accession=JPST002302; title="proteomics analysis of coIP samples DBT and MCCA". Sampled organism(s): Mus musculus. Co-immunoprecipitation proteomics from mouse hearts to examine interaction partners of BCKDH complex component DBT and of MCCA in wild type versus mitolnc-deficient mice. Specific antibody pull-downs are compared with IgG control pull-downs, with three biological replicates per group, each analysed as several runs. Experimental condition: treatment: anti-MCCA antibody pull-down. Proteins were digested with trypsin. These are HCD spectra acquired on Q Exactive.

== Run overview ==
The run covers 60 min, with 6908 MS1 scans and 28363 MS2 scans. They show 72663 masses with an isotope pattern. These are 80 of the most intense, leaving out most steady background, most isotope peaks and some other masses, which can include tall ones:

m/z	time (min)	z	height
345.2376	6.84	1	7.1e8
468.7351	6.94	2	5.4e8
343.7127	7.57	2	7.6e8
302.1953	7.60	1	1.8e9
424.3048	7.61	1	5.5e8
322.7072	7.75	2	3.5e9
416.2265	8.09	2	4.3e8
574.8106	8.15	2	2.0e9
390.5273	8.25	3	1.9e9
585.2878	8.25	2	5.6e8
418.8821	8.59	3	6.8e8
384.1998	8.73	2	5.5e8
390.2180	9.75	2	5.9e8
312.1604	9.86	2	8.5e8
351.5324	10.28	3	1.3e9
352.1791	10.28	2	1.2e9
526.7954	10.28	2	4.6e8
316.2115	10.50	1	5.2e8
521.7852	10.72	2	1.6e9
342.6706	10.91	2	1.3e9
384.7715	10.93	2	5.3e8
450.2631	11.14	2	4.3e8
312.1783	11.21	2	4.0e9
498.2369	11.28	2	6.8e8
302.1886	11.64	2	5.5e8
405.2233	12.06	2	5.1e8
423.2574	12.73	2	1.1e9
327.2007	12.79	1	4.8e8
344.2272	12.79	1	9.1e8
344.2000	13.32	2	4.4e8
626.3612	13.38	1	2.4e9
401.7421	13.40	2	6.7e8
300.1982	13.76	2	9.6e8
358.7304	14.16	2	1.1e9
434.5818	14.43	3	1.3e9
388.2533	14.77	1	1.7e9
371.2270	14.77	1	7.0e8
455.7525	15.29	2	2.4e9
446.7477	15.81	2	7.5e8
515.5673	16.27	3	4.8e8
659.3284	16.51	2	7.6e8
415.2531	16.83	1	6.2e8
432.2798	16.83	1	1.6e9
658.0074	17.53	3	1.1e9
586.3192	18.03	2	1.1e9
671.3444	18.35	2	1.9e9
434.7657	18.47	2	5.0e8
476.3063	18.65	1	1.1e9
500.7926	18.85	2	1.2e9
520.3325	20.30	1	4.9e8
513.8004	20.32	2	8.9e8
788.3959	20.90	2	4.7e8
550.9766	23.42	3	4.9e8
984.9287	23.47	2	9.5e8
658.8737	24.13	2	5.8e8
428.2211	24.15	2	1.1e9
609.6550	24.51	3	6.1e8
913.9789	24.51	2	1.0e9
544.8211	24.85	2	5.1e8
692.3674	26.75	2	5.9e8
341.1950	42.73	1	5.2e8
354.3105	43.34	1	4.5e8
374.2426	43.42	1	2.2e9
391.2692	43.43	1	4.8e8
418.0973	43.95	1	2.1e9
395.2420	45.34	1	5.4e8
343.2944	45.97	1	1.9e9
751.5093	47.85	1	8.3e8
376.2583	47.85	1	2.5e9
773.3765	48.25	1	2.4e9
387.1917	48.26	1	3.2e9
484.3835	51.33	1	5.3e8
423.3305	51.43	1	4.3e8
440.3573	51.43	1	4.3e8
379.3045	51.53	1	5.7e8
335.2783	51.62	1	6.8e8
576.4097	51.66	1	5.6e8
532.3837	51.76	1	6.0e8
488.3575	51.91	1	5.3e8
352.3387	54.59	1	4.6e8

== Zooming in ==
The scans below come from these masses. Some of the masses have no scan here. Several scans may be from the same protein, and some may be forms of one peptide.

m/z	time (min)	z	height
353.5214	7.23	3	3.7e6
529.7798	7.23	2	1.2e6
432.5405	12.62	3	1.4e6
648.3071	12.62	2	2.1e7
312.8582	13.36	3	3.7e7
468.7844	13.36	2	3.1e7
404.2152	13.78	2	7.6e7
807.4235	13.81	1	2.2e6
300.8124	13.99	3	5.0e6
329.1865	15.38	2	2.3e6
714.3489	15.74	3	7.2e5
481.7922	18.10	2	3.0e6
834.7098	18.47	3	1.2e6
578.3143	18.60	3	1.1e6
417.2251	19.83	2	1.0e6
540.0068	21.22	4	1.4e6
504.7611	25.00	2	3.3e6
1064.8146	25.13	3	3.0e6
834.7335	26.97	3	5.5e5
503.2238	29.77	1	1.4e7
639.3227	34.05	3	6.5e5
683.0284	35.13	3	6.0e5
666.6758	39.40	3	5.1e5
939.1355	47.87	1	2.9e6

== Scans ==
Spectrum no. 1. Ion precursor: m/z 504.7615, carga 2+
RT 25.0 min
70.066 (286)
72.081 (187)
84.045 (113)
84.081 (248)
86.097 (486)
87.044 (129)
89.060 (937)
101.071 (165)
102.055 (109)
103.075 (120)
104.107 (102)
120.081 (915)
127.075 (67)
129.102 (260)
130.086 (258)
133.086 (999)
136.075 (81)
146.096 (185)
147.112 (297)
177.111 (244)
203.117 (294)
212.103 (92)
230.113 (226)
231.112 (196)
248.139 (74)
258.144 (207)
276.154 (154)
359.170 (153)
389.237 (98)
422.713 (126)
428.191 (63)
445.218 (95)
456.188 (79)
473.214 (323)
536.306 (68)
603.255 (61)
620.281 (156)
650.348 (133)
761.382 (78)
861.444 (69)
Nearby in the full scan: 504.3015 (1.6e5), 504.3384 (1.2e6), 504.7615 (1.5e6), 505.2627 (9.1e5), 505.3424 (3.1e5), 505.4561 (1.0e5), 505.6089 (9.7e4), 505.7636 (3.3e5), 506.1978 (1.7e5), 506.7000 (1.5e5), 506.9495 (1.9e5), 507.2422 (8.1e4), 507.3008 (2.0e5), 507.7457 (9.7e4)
Possible peptides: {"(+26)-FGQNFLEK": "70%"}
Protein: Sarcalumenin (Srl, Q7TQ48), if the peptide is right
Ions assigned:
- immonium E-18, 84.045
- immonium K-17, 84.081
- immonium L/I, 86.097
- immonium Q, 101.071
- immonium E, 102.055
- immonium F, 120.081
- y(1)-18, 129.102
- y(1)-17, 130.086
- a(1), 146.096
- y(1), 147.112
- a(2), 203.117
- b(2), 231.112
- y(2)-18, 258.144
- y(2), 276.154
- b(3), 359.170
- y(3), 389.237
- a(4), 445.218
- b(4)-17, 456.188
- b(4), 473.214
- y(4), 536.306
- b(5)-17, 603.255
- b(5), 620.281
- y(5), 650.348
- y(6)-17, 761.382

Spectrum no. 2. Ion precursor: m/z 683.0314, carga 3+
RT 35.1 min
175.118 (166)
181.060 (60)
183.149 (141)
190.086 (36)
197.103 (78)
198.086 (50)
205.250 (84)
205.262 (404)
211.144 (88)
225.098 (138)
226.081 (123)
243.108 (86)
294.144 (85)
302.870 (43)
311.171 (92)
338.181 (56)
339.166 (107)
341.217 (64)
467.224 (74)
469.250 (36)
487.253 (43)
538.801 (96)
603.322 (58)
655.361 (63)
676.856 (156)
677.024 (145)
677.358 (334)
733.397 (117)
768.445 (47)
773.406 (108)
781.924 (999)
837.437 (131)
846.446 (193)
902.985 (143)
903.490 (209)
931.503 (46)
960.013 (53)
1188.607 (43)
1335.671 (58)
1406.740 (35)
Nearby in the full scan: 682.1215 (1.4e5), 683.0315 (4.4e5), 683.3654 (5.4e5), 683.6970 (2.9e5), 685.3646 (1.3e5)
Possible peptides: no peptide assigned

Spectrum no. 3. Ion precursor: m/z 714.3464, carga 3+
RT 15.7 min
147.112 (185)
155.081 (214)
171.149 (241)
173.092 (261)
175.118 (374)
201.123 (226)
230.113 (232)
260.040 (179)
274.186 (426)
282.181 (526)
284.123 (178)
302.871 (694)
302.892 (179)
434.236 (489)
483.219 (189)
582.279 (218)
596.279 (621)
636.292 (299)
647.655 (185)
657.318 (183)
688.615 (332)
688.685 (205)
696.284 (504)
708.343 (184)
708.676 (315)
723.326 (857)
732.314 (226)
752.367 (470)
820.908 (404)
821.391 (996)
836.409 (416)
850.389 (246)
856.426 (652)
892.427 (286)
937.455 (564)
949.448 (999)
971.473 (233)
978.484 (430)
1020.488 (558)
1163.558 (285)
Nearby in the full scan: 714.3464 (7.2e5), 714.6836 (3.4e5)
Possible peptides: {"EATQAVLDKPETLSSDASTR plus a sodium ion in place of a proton (+21.982 Da), site not determined": "90%"}
Protein: Very long-chain specific acyl-CoA dehydrogenase, mitochondrial (Acadvl, P50544)
Ions assigned:
- a(2), 173.092
- y(1), 175.118
- internal-LS, 201.123
- internal-TQ, 230.113
- b(3)-18, 284.123
- y(4), 434.236
- b(5)-18, 483.219
- y(11)^2+, 582.279
- y(6), 636.292
- y(18)^3+, 647.655
- prec-18^3+, 708.343
- prec-17^3+, 708.676
- y(7), 723.326
- y(15)^2+, 820.908
- y(8), 836.409
- b(8), 850.389
- y(16)^2+, 856.426
- y(9), 937.455
- b(9), 978.484
- y(11), 1163.558

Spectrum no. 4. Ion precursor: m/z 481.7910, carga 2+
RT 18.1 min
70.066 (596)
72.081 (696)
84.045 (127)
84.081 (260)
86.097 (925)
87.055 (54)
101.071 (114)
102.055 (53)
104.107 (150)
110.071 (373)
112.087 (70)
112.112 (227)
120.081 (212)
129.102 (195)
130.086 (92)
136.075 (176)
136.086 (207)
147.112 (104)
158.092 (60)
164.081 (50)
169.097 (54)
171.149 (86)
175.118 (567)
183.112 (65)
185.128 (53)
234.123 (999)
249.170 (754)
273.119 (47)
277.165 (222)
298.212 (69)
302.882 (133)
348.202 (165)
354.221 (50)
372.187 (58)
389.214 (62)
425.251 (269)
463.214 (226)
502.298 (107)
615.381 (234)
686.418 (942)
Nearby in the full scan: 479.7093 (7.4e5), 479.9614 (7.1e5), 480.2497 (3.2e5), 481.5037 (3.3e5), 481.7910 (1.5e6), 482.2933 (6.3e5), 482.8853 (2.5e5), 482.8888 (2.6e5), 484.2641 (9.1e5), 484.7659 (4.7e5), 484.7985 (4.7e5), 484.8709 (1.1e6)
Possible peptides: {"(+26)-IHALLVDR": "65%"}
Protein: Sarcalumenin (Srl, Q7TQ48), if the peptide is right
Ions assigned:
- immonium V, 72.081
- immonium L/I, 86.097
- immonium H, 110.071
- immonium R-17, 112.087
- a(1), 112.112
- y(1)-17, 158.092
- y(1), 175.118
- internal-AL, 185.128
- a(2), 249.170
- y(2)-17, 273.119
- b(2), 277.165
- internal-ALL, 298.212
- b(3), 348.202
- y(3)-17, 372.187
- y(3), 389.214
- y(4), 502.298
- y(5), 615.381
- y(6), 686.418

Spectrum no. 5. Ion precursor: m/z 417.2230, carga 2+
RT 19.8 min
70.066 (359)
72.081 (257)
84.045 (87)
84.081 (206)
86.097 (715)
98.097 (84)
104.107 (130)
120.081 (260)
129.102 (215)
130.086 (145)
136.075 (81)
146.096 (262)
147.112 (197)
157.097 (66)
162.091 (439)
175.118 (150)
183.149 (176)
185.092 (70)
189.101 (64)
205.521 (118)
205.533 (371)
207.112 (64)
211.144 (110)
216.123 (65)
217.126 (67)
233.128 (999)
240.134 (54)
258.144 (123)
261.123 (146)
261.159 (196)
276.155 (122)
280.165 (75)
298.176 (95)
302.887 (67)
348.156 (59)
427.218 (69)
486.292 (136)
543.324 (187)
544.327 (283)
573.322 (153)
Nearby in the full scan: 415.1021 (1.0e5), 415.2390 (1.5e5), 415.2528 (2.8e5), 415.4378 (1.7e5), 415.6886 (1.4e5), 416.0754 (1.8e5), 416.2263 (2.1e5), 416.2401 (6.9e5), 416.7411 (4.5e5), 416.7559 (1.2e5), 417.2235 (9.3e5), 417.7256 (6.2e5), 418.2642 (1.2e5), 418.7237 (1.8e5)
Possible peptides: {"(+26)-SFSPLEK": "85%"}
Protein: Sarcalumenin (Srl, Q7TQ48)
Ions assigned:
- immonium P, 70.066
- immonium E-18, 84.045
- immonium K-17, 84.081
- immonium L/I, 86.097
- immonium F, 120.081
- y(1)-18, 129.102
- y(1)-17, 130.086
- y(1), 147.112
- internal-SP-28, 157.097
- internal-PL-28, 183.149
- internal-SP, 185.092
- internal-PL, 211.144
- a(2), 233.128
- y(2)-18, 258.144
- b(2), 261.123
- y(2), 276.155
- internal-SPL-18, 280.165
- internal-SPL, 298.176
- b(3), 348.156
- internal-SPLE, 427.218
- y(4), 486.292
- y(5), 573.322

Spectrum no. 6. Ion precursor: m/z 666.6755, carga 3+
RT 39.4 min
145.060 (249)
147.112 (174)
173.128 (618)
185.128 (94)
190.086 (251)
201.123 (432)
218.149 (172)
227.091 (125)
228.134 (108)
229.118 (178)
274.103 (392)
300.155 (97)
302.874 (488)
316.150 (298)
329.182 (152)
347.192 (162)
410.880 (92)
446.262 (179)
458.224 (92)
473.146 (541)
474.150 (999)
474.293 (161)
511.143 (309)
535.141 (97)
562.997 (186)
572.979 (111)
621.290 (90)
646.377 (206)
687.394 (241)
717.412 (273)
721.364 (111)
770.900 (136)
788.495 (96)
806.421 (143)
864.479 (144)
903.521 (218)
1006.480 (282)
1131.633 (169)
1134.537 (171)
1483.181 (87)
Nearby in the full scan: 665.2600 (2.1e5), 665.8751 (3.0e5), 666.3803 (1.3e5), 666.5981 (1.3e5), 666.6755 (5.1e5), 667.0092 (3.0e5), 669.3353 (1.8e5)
Possible peptides: {"SGELAVQALDQFATVVEAK + a sodium ion in place of a proton (+21.982 Da) (site open)": "90%"}
Protein: Very long-chain specific acyl-CoA dehydrogenase, mitochondrial (Acadvl, P50544)
Ions assigned:
- b(2), 145.060
- y(1), 147.112
- y(2)-17, 201.123
- y(2), 218.149
- b(3), 274.103
- internal-GEL, 300.155
- y(3)-18, 329.182
- y(3), 347.192
- y(4), 446.262
- b(5), 458.224
- y(6), 646.377
- y(7), 717.412
- y(13)^2+, 721.364
- y(14)^2+, 770.900
- y(15)^2+, 806.421
- y(8), 864.479
- b(10), 1006.480
- b(11), 1134.537

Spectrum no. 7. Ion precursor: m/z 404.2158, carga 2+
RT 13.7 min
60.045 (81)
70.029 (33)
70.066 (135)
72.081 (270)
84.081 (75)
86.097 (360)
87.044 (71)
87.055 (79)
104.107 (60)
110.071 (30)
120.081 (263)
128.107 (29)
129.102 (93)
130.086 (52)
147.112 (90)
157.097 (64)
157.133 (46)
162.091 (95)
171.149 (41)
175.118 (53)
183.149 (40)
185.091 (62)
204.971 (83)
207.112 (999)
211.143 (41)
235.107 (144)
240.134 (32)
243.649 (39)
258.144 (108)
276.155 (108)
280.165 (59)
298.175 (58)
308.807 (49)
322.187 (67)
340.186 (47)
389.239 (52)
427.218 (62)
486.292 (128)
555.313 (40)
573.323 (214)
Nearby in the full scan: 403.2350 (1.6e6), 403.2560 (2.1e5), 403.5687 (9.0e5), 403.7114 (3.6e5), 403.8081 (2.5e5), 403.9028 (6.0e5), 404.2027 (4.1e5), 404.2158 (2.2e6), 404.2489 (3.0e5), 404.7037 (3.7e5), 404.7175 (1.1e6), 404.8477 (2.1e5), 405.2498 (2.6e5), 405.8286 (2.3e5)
Relative to scan 5, this peptide measures about 26.01 Da lighter. Shared peaks include scan 5's y(1), y(2), y(4) and y(5). Moved by the same mass: scan 5's b(2) to 235.107.
Possible peptides: {"SFSPLEK": "99%"}
Protein: Sarcalumenin (Srl, Q7TQ48)
Ions assigned:
- a(1), 60.045
- immonium P, 70.066
- immonium K-17, 84.081
- immonium L/I, 86.097
- immonium F, 120.081
- y(1)-18, 129.102
- y(1)-17, 130.086
- y(1), 147.112
- internal-SP-28, 157.097
- internal-PL-28, 183.149
- internal-SP, 185.091
- a(2), 207.112
- internal-PL, 211.143
- b(2), 235.107
- y(4)^2+, 243.649
- y(2)-18, 258.144
- y(2), 276.155
- internal-SPL-18, 280.165
- internal-SPL, 298.175
- internal-PLE, 340.186
- y(3), 389.239
- internal-SPLE, 427.218
- y(4), 486.292
- y(5)-18, 555.313
- y(5), 573.323

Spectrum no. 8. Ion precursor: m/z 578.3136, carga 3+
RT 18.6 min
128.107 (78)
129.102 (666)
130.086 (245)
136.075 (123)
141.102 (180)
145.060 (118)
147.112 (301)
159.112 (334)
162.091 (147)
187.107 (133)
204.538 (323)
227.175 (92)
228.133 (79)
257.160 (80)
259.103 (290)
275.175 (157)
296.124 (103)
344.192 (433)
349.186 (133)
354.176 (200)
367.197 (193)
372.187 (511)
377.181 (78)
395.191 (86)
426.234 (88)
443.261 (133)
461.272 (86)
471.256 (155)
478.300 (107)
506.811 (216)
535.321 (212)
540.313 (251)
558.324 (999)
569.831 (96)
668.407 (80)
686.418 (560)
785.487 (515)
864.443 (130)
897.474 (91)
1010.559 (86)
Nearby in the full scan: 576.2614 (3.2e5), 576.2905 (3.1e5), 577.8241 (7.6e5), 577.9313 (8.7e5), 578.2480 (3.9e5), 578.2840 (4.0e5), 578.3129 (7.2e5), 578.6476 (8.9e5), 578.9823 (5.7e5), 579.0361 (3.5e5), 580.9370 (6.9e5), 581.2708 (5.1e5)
Possible peptides: {"(+26)-IYHTSIKPLEQSYK": "30%"}
Protein: Sarcalumenin (Srl, Q7TQ48), if the peptide is right
Ions assigned:
- y(1)-18, 129.102
- y(1)-17, 130.086
- immonium Y, 136.075
- y(1), 147.112
- a(2), 275.175
- b(7)-18^2+, 426.234
- b(9)^2+, 540.313
- y(7), 864.443

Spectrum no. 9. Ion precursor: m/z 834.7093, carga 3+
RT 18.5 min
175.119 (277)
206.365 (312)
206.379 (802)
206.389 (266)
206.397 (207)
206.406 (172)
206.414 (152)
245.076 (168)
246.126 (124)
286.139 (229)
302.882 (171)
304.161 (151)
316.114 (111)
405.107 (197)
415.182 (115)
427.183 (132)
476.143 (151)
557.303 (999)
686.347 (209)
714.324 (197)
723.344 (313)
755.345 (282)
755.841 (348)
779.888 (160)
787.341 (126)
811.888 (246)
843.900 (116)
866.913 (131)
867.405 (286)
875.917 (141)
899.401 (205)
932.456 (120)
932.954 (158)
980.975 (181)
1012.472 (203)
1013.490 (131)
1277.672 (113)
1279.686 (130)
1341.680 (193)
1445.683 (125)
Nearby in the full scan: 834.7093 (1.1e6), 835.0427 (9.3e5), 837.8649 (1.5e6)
Possible peptides: {"VADEC(cam)IQIMGGM(diox)GFM(ox)KEPGVER": "15%", "VADEC(cam)IQIM(ox)GGMGFM(diox)KEPGVER": "15%", "VADEC(cam)IQIM(ox)GGM(diox)GFMKEPGVER": "10%"}
Same sequence; the site is what is uncertain.
Protein: Very long-chain specific acyl-CoA dehydrogenase, mitochondrial (Acadvl, P50544), if the peptide is right
Ions assigned (best match):
- y(1), 175.119
- b(3), 286.139
- y(2), 304.161
- internal-ADE, 316.114
- internal-DEC(cam), 405.107
- b(4), 415.182
- internal-ADEC(cam), 476.143
- y(5), 557.303
- y(6), 686.347
- y(14)-64^2+, 755.345
- y(14)-64^2+ M+1, 755.841
- y(14)^2+, 787.341
- y(16)-17^2+, 899.401

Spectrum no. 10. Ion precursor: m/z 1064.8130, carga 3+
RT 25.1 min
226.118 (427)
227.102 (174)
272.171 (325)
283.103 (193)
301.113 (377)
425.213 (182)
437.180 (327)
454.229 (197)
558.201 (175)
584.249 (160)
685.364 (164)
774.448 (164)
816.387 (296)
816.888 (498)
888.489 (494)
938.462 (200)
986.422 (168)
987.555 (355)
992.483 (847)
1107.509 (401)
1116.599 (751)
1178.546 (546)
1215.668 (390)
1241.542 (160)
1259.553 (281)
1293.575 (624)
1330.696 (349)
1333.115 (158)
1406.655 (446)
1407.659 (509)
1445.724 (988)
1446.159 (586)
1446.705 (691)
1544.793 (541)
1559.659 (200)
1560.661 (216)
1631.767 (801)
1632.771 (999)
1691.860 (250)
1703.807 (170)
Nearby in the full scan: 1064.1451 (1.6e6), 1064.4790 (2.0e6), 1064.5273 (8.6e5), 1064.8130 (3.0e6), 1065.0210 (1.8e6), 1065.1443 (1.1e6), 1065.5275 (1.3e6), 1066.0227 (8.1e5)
Possible peptides: no peptide assigned

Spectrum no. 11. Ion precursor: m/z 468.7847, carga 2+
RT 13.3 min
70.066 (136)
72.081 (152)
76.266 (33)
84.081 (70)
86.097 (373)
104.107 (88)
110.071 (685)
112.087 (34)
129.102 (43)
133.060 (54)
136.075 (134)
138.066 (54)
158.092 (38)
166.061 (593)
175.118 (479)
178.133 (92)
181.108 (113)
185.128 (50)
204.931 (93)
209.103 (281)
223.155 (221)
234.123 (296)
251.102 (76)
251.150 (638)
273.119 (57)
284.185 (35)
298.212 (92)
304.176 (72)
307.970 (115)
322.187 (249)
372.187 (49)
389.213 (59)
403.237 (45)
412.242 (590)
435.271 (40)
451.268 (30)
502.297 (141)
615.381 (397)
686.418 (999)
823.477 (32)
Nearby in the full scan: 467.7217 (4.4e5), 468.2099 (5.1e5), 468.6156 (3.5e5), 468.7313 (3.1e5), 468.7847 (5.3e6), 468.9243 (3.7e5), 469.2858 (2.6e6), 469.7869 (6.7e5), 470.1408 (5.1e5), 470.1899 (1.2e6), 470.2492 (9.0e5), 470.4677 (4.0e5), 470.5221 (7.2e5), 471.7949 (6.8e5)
Possible peptides: {"IHALLVDR": "99%"}
Protein: Sarcalumenin (Srl, Q7TQ48)
Ions assigned:
- immonium V, 72.081
- immonium L/I, 86.097
- immonium H, 110.071
- immonium R-17, 112.087
- y(1)-17, 158.092
- y(1), 175.118
- internal-HA-28, 181.108
- internal-AL, 185.128
- internal-HA, 209.103
- a(2), 223.155
- b(2), 251.150
- y(2)-17, 273.119
- internal-ALL, 298.212
- b(3)-18, 304.176
- b(3), 322.187
- y(3)-17, 372.187
- y(3), 389.213
- y(7)-18^2+, 403.237
- y(7)^2+, 412.242
- b(4), 435.271
- y(4), 502.297
- y(5), 615.381
- y(6), 686.418
- y(7), 823.477

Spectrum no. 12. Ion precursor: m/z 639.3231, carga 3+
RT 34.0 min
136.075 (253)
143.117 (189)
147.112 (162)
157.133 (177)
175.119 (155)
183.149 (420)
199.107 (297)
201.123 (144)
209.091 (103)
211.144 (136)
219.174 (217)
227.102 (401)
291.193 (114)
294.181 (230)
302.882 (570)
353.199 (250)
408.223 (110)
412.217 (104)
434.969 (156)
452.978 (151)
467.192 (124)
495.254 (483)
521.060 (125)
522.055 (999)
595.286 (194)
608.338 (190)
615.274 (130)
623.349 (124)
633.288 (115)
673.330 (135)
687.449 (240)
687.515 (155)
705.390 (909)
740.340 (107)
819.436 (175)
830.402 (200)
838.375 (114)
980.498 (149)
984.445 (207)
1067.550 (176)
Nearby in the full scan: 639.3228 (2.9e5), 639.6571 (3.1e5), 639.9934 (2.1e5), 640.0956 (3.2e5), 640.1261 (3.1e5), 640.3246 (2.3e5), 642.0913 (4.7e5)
Possible peptides: {"(+26)-EAYKDFFGINPISNFK": "90%"}
Protein: Sarcalumenin (Srl, Q7TQ48)
Ions assigned:
- immonium Y, 136.075
- y(1), 147.112
- internal-PI-28, 183.149
- a(2), 199.107
- internal-IS, 201.123
- b(2)-18, 209.091
- internal-PI, 211.144
- b(2), 227.102
- y(2), 294.181
- y(6)^2+, 353.199
- y(3), 408.223
- internal-NPIS, 412.217
- internal-DFFG, 467.192
- y(4), 495.254
- y(5), 608.338
- b(5)-18, 615.274
- b(5), 633.288
- y(6), 705.390
- y(7), 819.436
- b(8), 984.445

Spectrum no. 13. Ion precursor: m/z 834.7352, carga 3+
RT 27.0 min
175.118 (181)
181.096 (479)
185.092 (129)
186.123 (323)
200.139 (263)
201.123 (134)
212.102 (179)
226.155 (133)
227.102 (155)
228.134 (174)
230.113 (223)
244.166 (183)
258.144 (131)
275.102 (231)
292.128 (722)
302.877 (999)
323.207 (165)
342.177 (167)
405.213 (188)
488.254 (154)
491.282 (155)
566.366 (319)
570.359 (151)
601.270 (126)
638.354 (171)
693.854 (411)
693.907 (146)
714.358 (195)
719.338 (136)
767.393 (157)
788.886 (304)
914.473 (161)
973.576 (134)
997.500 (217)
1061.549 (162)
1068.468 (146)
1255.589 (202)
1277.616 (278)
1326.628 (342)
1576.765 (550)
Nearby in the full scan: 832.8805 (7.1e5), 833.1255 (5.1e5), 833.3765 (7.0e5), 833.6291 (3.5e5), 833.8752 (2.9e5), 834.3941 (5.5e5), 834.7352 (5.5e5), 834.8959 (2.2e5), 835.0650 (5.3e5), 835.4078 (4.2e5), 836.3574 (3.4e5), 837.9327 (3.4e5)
Possible peptides: {"YQLYTGAEPTTSEFTVLM(ox)H(ox)GPK": "40%"}
Protein: Sarcalumenin (Srl, Q7TQ48), if the peptide is right
Ions assigned:
- internal-TGA-18, 212.102
- y(2)-18, 226.155
- internal-TGA, 230.113
- y(2), 244.166
- b(2)-17, 275.102
- b(2), 292.128
- b(3), 405.213
- y(5), 601.270
- y(6), 714.358
- y(14)^2+, 788.886
- y(8), 914.473
- y(9), 1061.549
- y(11), 1277.616
- y(14), 1576.765

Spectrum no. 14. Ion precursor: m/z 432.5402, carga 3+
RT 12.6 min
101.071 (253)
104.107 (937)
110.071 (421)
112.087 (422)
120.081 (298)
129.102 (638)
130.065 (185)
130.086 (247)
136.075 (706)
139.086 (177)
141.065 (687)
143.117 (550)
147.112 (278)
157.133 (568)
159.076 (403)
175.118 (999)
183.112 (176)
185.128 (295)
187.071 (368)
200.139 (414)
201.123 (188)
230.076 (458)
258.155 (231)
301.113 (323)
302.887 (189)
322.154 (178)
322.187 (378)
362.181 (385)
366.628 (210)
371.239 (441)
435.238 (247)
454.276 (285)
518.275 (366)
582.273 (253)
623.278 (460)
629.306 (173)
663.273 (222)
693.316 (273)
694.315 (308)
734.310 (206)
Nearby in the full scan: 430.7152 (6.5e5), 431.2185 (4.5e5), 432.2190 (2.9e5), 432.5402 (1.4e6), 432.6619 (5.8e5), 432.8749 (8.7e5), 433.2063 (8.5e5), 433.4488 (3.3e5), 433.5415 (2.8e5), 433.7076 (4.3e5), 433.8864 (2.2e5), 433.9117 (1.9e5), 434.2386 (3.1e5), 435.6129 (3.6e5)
Possible peptides: {"ADNLATQM(ox)LM(ox)R": "99%"}
Protein: Sarcalumenin (Srl, Q7TQ48)
Ions assigned:
- immonium Q, 101.071
- immonium R-17, 112.087
- a(2), 159.076
- y(1), 175.118
- b(2), 187.071
- y(2)-64, 258.155
- b(3), 301.113
- y(2), 322.154
- y(3)-64, 371.239
- y(3), 435.238
- y(4)-64, 518.275
- y(4), 582.273

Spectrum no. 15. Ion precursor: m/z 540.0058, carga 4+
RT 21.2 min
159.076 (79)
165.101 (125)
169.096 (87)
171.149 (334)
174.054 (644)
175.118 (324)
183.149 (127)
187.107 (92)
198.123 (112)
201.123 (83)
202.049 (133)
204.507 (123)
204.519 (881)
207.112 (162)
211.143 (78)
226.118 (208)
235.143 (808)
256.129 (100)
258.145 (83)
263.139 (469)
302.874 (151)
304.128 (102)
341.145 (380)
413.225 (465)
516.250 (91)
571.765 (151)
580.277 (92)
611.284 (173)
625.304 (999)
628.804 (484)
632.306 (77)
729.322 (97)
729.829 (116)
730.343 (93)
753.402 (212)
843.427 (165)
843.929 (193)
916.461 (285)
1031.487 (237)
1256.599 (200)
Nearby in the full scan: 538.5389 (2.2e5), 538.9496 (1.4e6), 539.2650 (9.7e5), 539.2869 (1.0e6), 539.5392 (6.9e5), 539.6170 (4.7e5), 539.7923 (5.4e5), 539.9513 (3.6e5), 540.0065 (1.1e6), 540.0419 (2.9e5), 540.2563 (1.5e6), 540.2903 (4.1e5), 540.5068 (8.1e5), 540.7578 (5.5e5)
Possible peptides: {"VYVSSFW(diox)PQDYKPDTHR": "85%"}
Protein: Sarcalumenin (Srl, Q7TQ48)
Ions assigned:
- internal-VS-18, 169.096
- y(1), 175.118
- internal-VS, 187.107
- internal-PQ-28, 198.123
- internal-PQ, 226.118
- a(2), 235.143
- b(2), 263.139
- internal-PQD, 341.145
- y(3), 413.225
- y(8)^2+, 516.250
- y(9)-17^2+, 571.765
- y(9)^2+, 580.277
- y(5), 625.304
- y(10)^2+, 628.804
- internal-PQDYK, 632.306
- y(11)-17^2+, 729.322
- y(11)-17^2+ M+1, 729.829
- y(6), 753.402
- y(7), 916.461
- y(8), 1031.487
- y(10), 1256.599

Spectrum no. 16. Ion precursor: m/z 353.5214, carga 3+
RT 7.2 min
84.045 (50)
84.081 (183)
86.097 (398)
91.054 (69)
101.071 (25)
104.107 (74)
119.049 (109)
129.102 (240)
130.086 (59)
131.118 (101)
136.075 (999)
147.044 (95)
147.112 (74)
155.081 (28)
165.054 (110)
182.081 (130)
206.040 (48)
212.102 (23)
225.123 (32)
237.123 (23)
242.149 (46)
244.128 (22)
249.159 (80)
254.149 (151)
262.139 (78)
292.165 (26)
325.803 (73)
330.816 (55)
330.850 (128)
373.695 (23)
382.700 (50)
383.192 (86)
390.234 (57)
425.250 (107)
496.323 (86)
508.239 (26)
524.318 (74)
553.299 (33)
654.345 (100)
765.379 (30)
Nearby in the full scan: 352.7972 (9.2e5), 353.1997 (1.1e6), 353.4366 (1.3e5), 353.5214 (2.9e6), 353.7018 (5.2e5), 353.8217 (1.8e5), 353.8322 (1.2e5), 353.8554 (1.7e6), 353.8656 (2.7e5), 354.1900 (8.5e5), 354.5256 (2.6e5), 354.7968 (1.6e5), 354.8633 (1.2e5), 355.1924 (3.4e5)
Possible peptides: {"YLQTYKDK": "99%"}
Protein: Sarcalumenin (Srl, Q7TQ48)
Ions assigned:
- immonium Q-17, 84.045
- immonium K-17, 84.081
- immonium L/I, 86.097
- immonium Q, 101.071
- y(1)-18, 129.102
- y(1)-17, 130.086
- immonium Y, 136.075
- y(1), 147.112
- internal-LQ, 242.149
- y(2)-18, 244.128
- a(2), 249.159
- y(2), 262.139
- internal-YK, 292.165
- y(6)-18^2+, 382.700
- y(6)-17^2+, 383.192
- y(3), 390.234
- internal-TYKD, 508.239
- y(4), 553.299
- y(5), 654.345
- y(6)-17, 765.379

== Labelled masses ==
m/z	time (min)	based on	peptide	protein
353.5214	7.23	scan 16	YLQTYKDK	Srl
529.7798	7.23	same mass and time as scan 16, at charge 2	YLQTYKDK	Srl
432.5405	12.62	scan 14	ADNLATQM(ox)LM(ox)R	Srl
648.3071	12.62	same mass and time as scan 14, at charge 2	ADNLATQM(ox)LM(ox)R	Srl
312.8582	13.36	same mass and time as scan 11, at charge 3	IHALLVDR	Srl
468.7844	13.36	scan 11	IHALLVDR	Srl
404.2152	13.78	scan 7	SFSPLEK	Srl
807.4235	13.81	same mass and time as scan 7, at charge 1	SFSPLEK	Srl
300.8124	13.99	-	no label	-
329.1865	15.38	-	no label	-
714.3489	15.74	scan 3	EATQAVLDKPETLSSDASTR + a sodium ion in place of a proton (+21.982 Da) (site open)	Acadvl
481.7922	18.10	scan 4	(+26)-IHALLVDR (uncertain)	Srl, if the peptide is right
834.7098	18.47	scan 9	VADEC(cam)IQIMGGM(diox)GFM(ox)KEPGVER (only a guess)	Acadvl, if the peptide is right
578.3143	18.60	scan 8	(+26)-IYHTSIKPLEQSYK (only a guess)	Srl, if the peptide is right
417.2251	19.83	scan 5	(+26)-SFSPLEK	Srl
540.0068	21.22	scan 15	VYVSSFW(diox)PQDYKPDTHR	Srl
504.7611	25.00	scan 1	(+26)-FGQNFLEK (uncertain)	Srl, if the peptide is right
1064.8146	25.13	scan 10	no label	-
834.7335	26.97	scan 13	YQLYTGAEPTTSEFTVLM(ox)H(ox)GPK (only a guess)	Srl, if the peptide is right
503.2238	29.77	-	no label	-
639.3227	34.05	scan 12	(+26)-EAYKDFFGINPISNFK	Srl
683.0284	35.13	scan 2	no label	-
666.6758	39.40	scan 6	SGELAVQALDQFATVVEAK, carrying a sodium ion in place of a proton (+21.982 Da) at an undetermined site	Acadvl
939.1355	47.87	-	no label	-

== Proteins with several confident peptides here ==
- Scans 3 and 6: 2 peptides of Very long-chain specific acyl-CoA dehydrogenase, mitochondrial (Acadvl, P50544). These scans cover residues 44-63 and 533-551 of its 656 residues. Scan 9 may belong here too.
- Scans 5, 7, 11, 12, 14, 15 and 16: 6 peptides of Sarcalumenin (Srl, Q7TQ48). These scans cover residues 157-163, 256-266, 287-303, 341-356 and 398-413 of its 472 residues. Scans 1, 4, 8 and 13 may belong here too.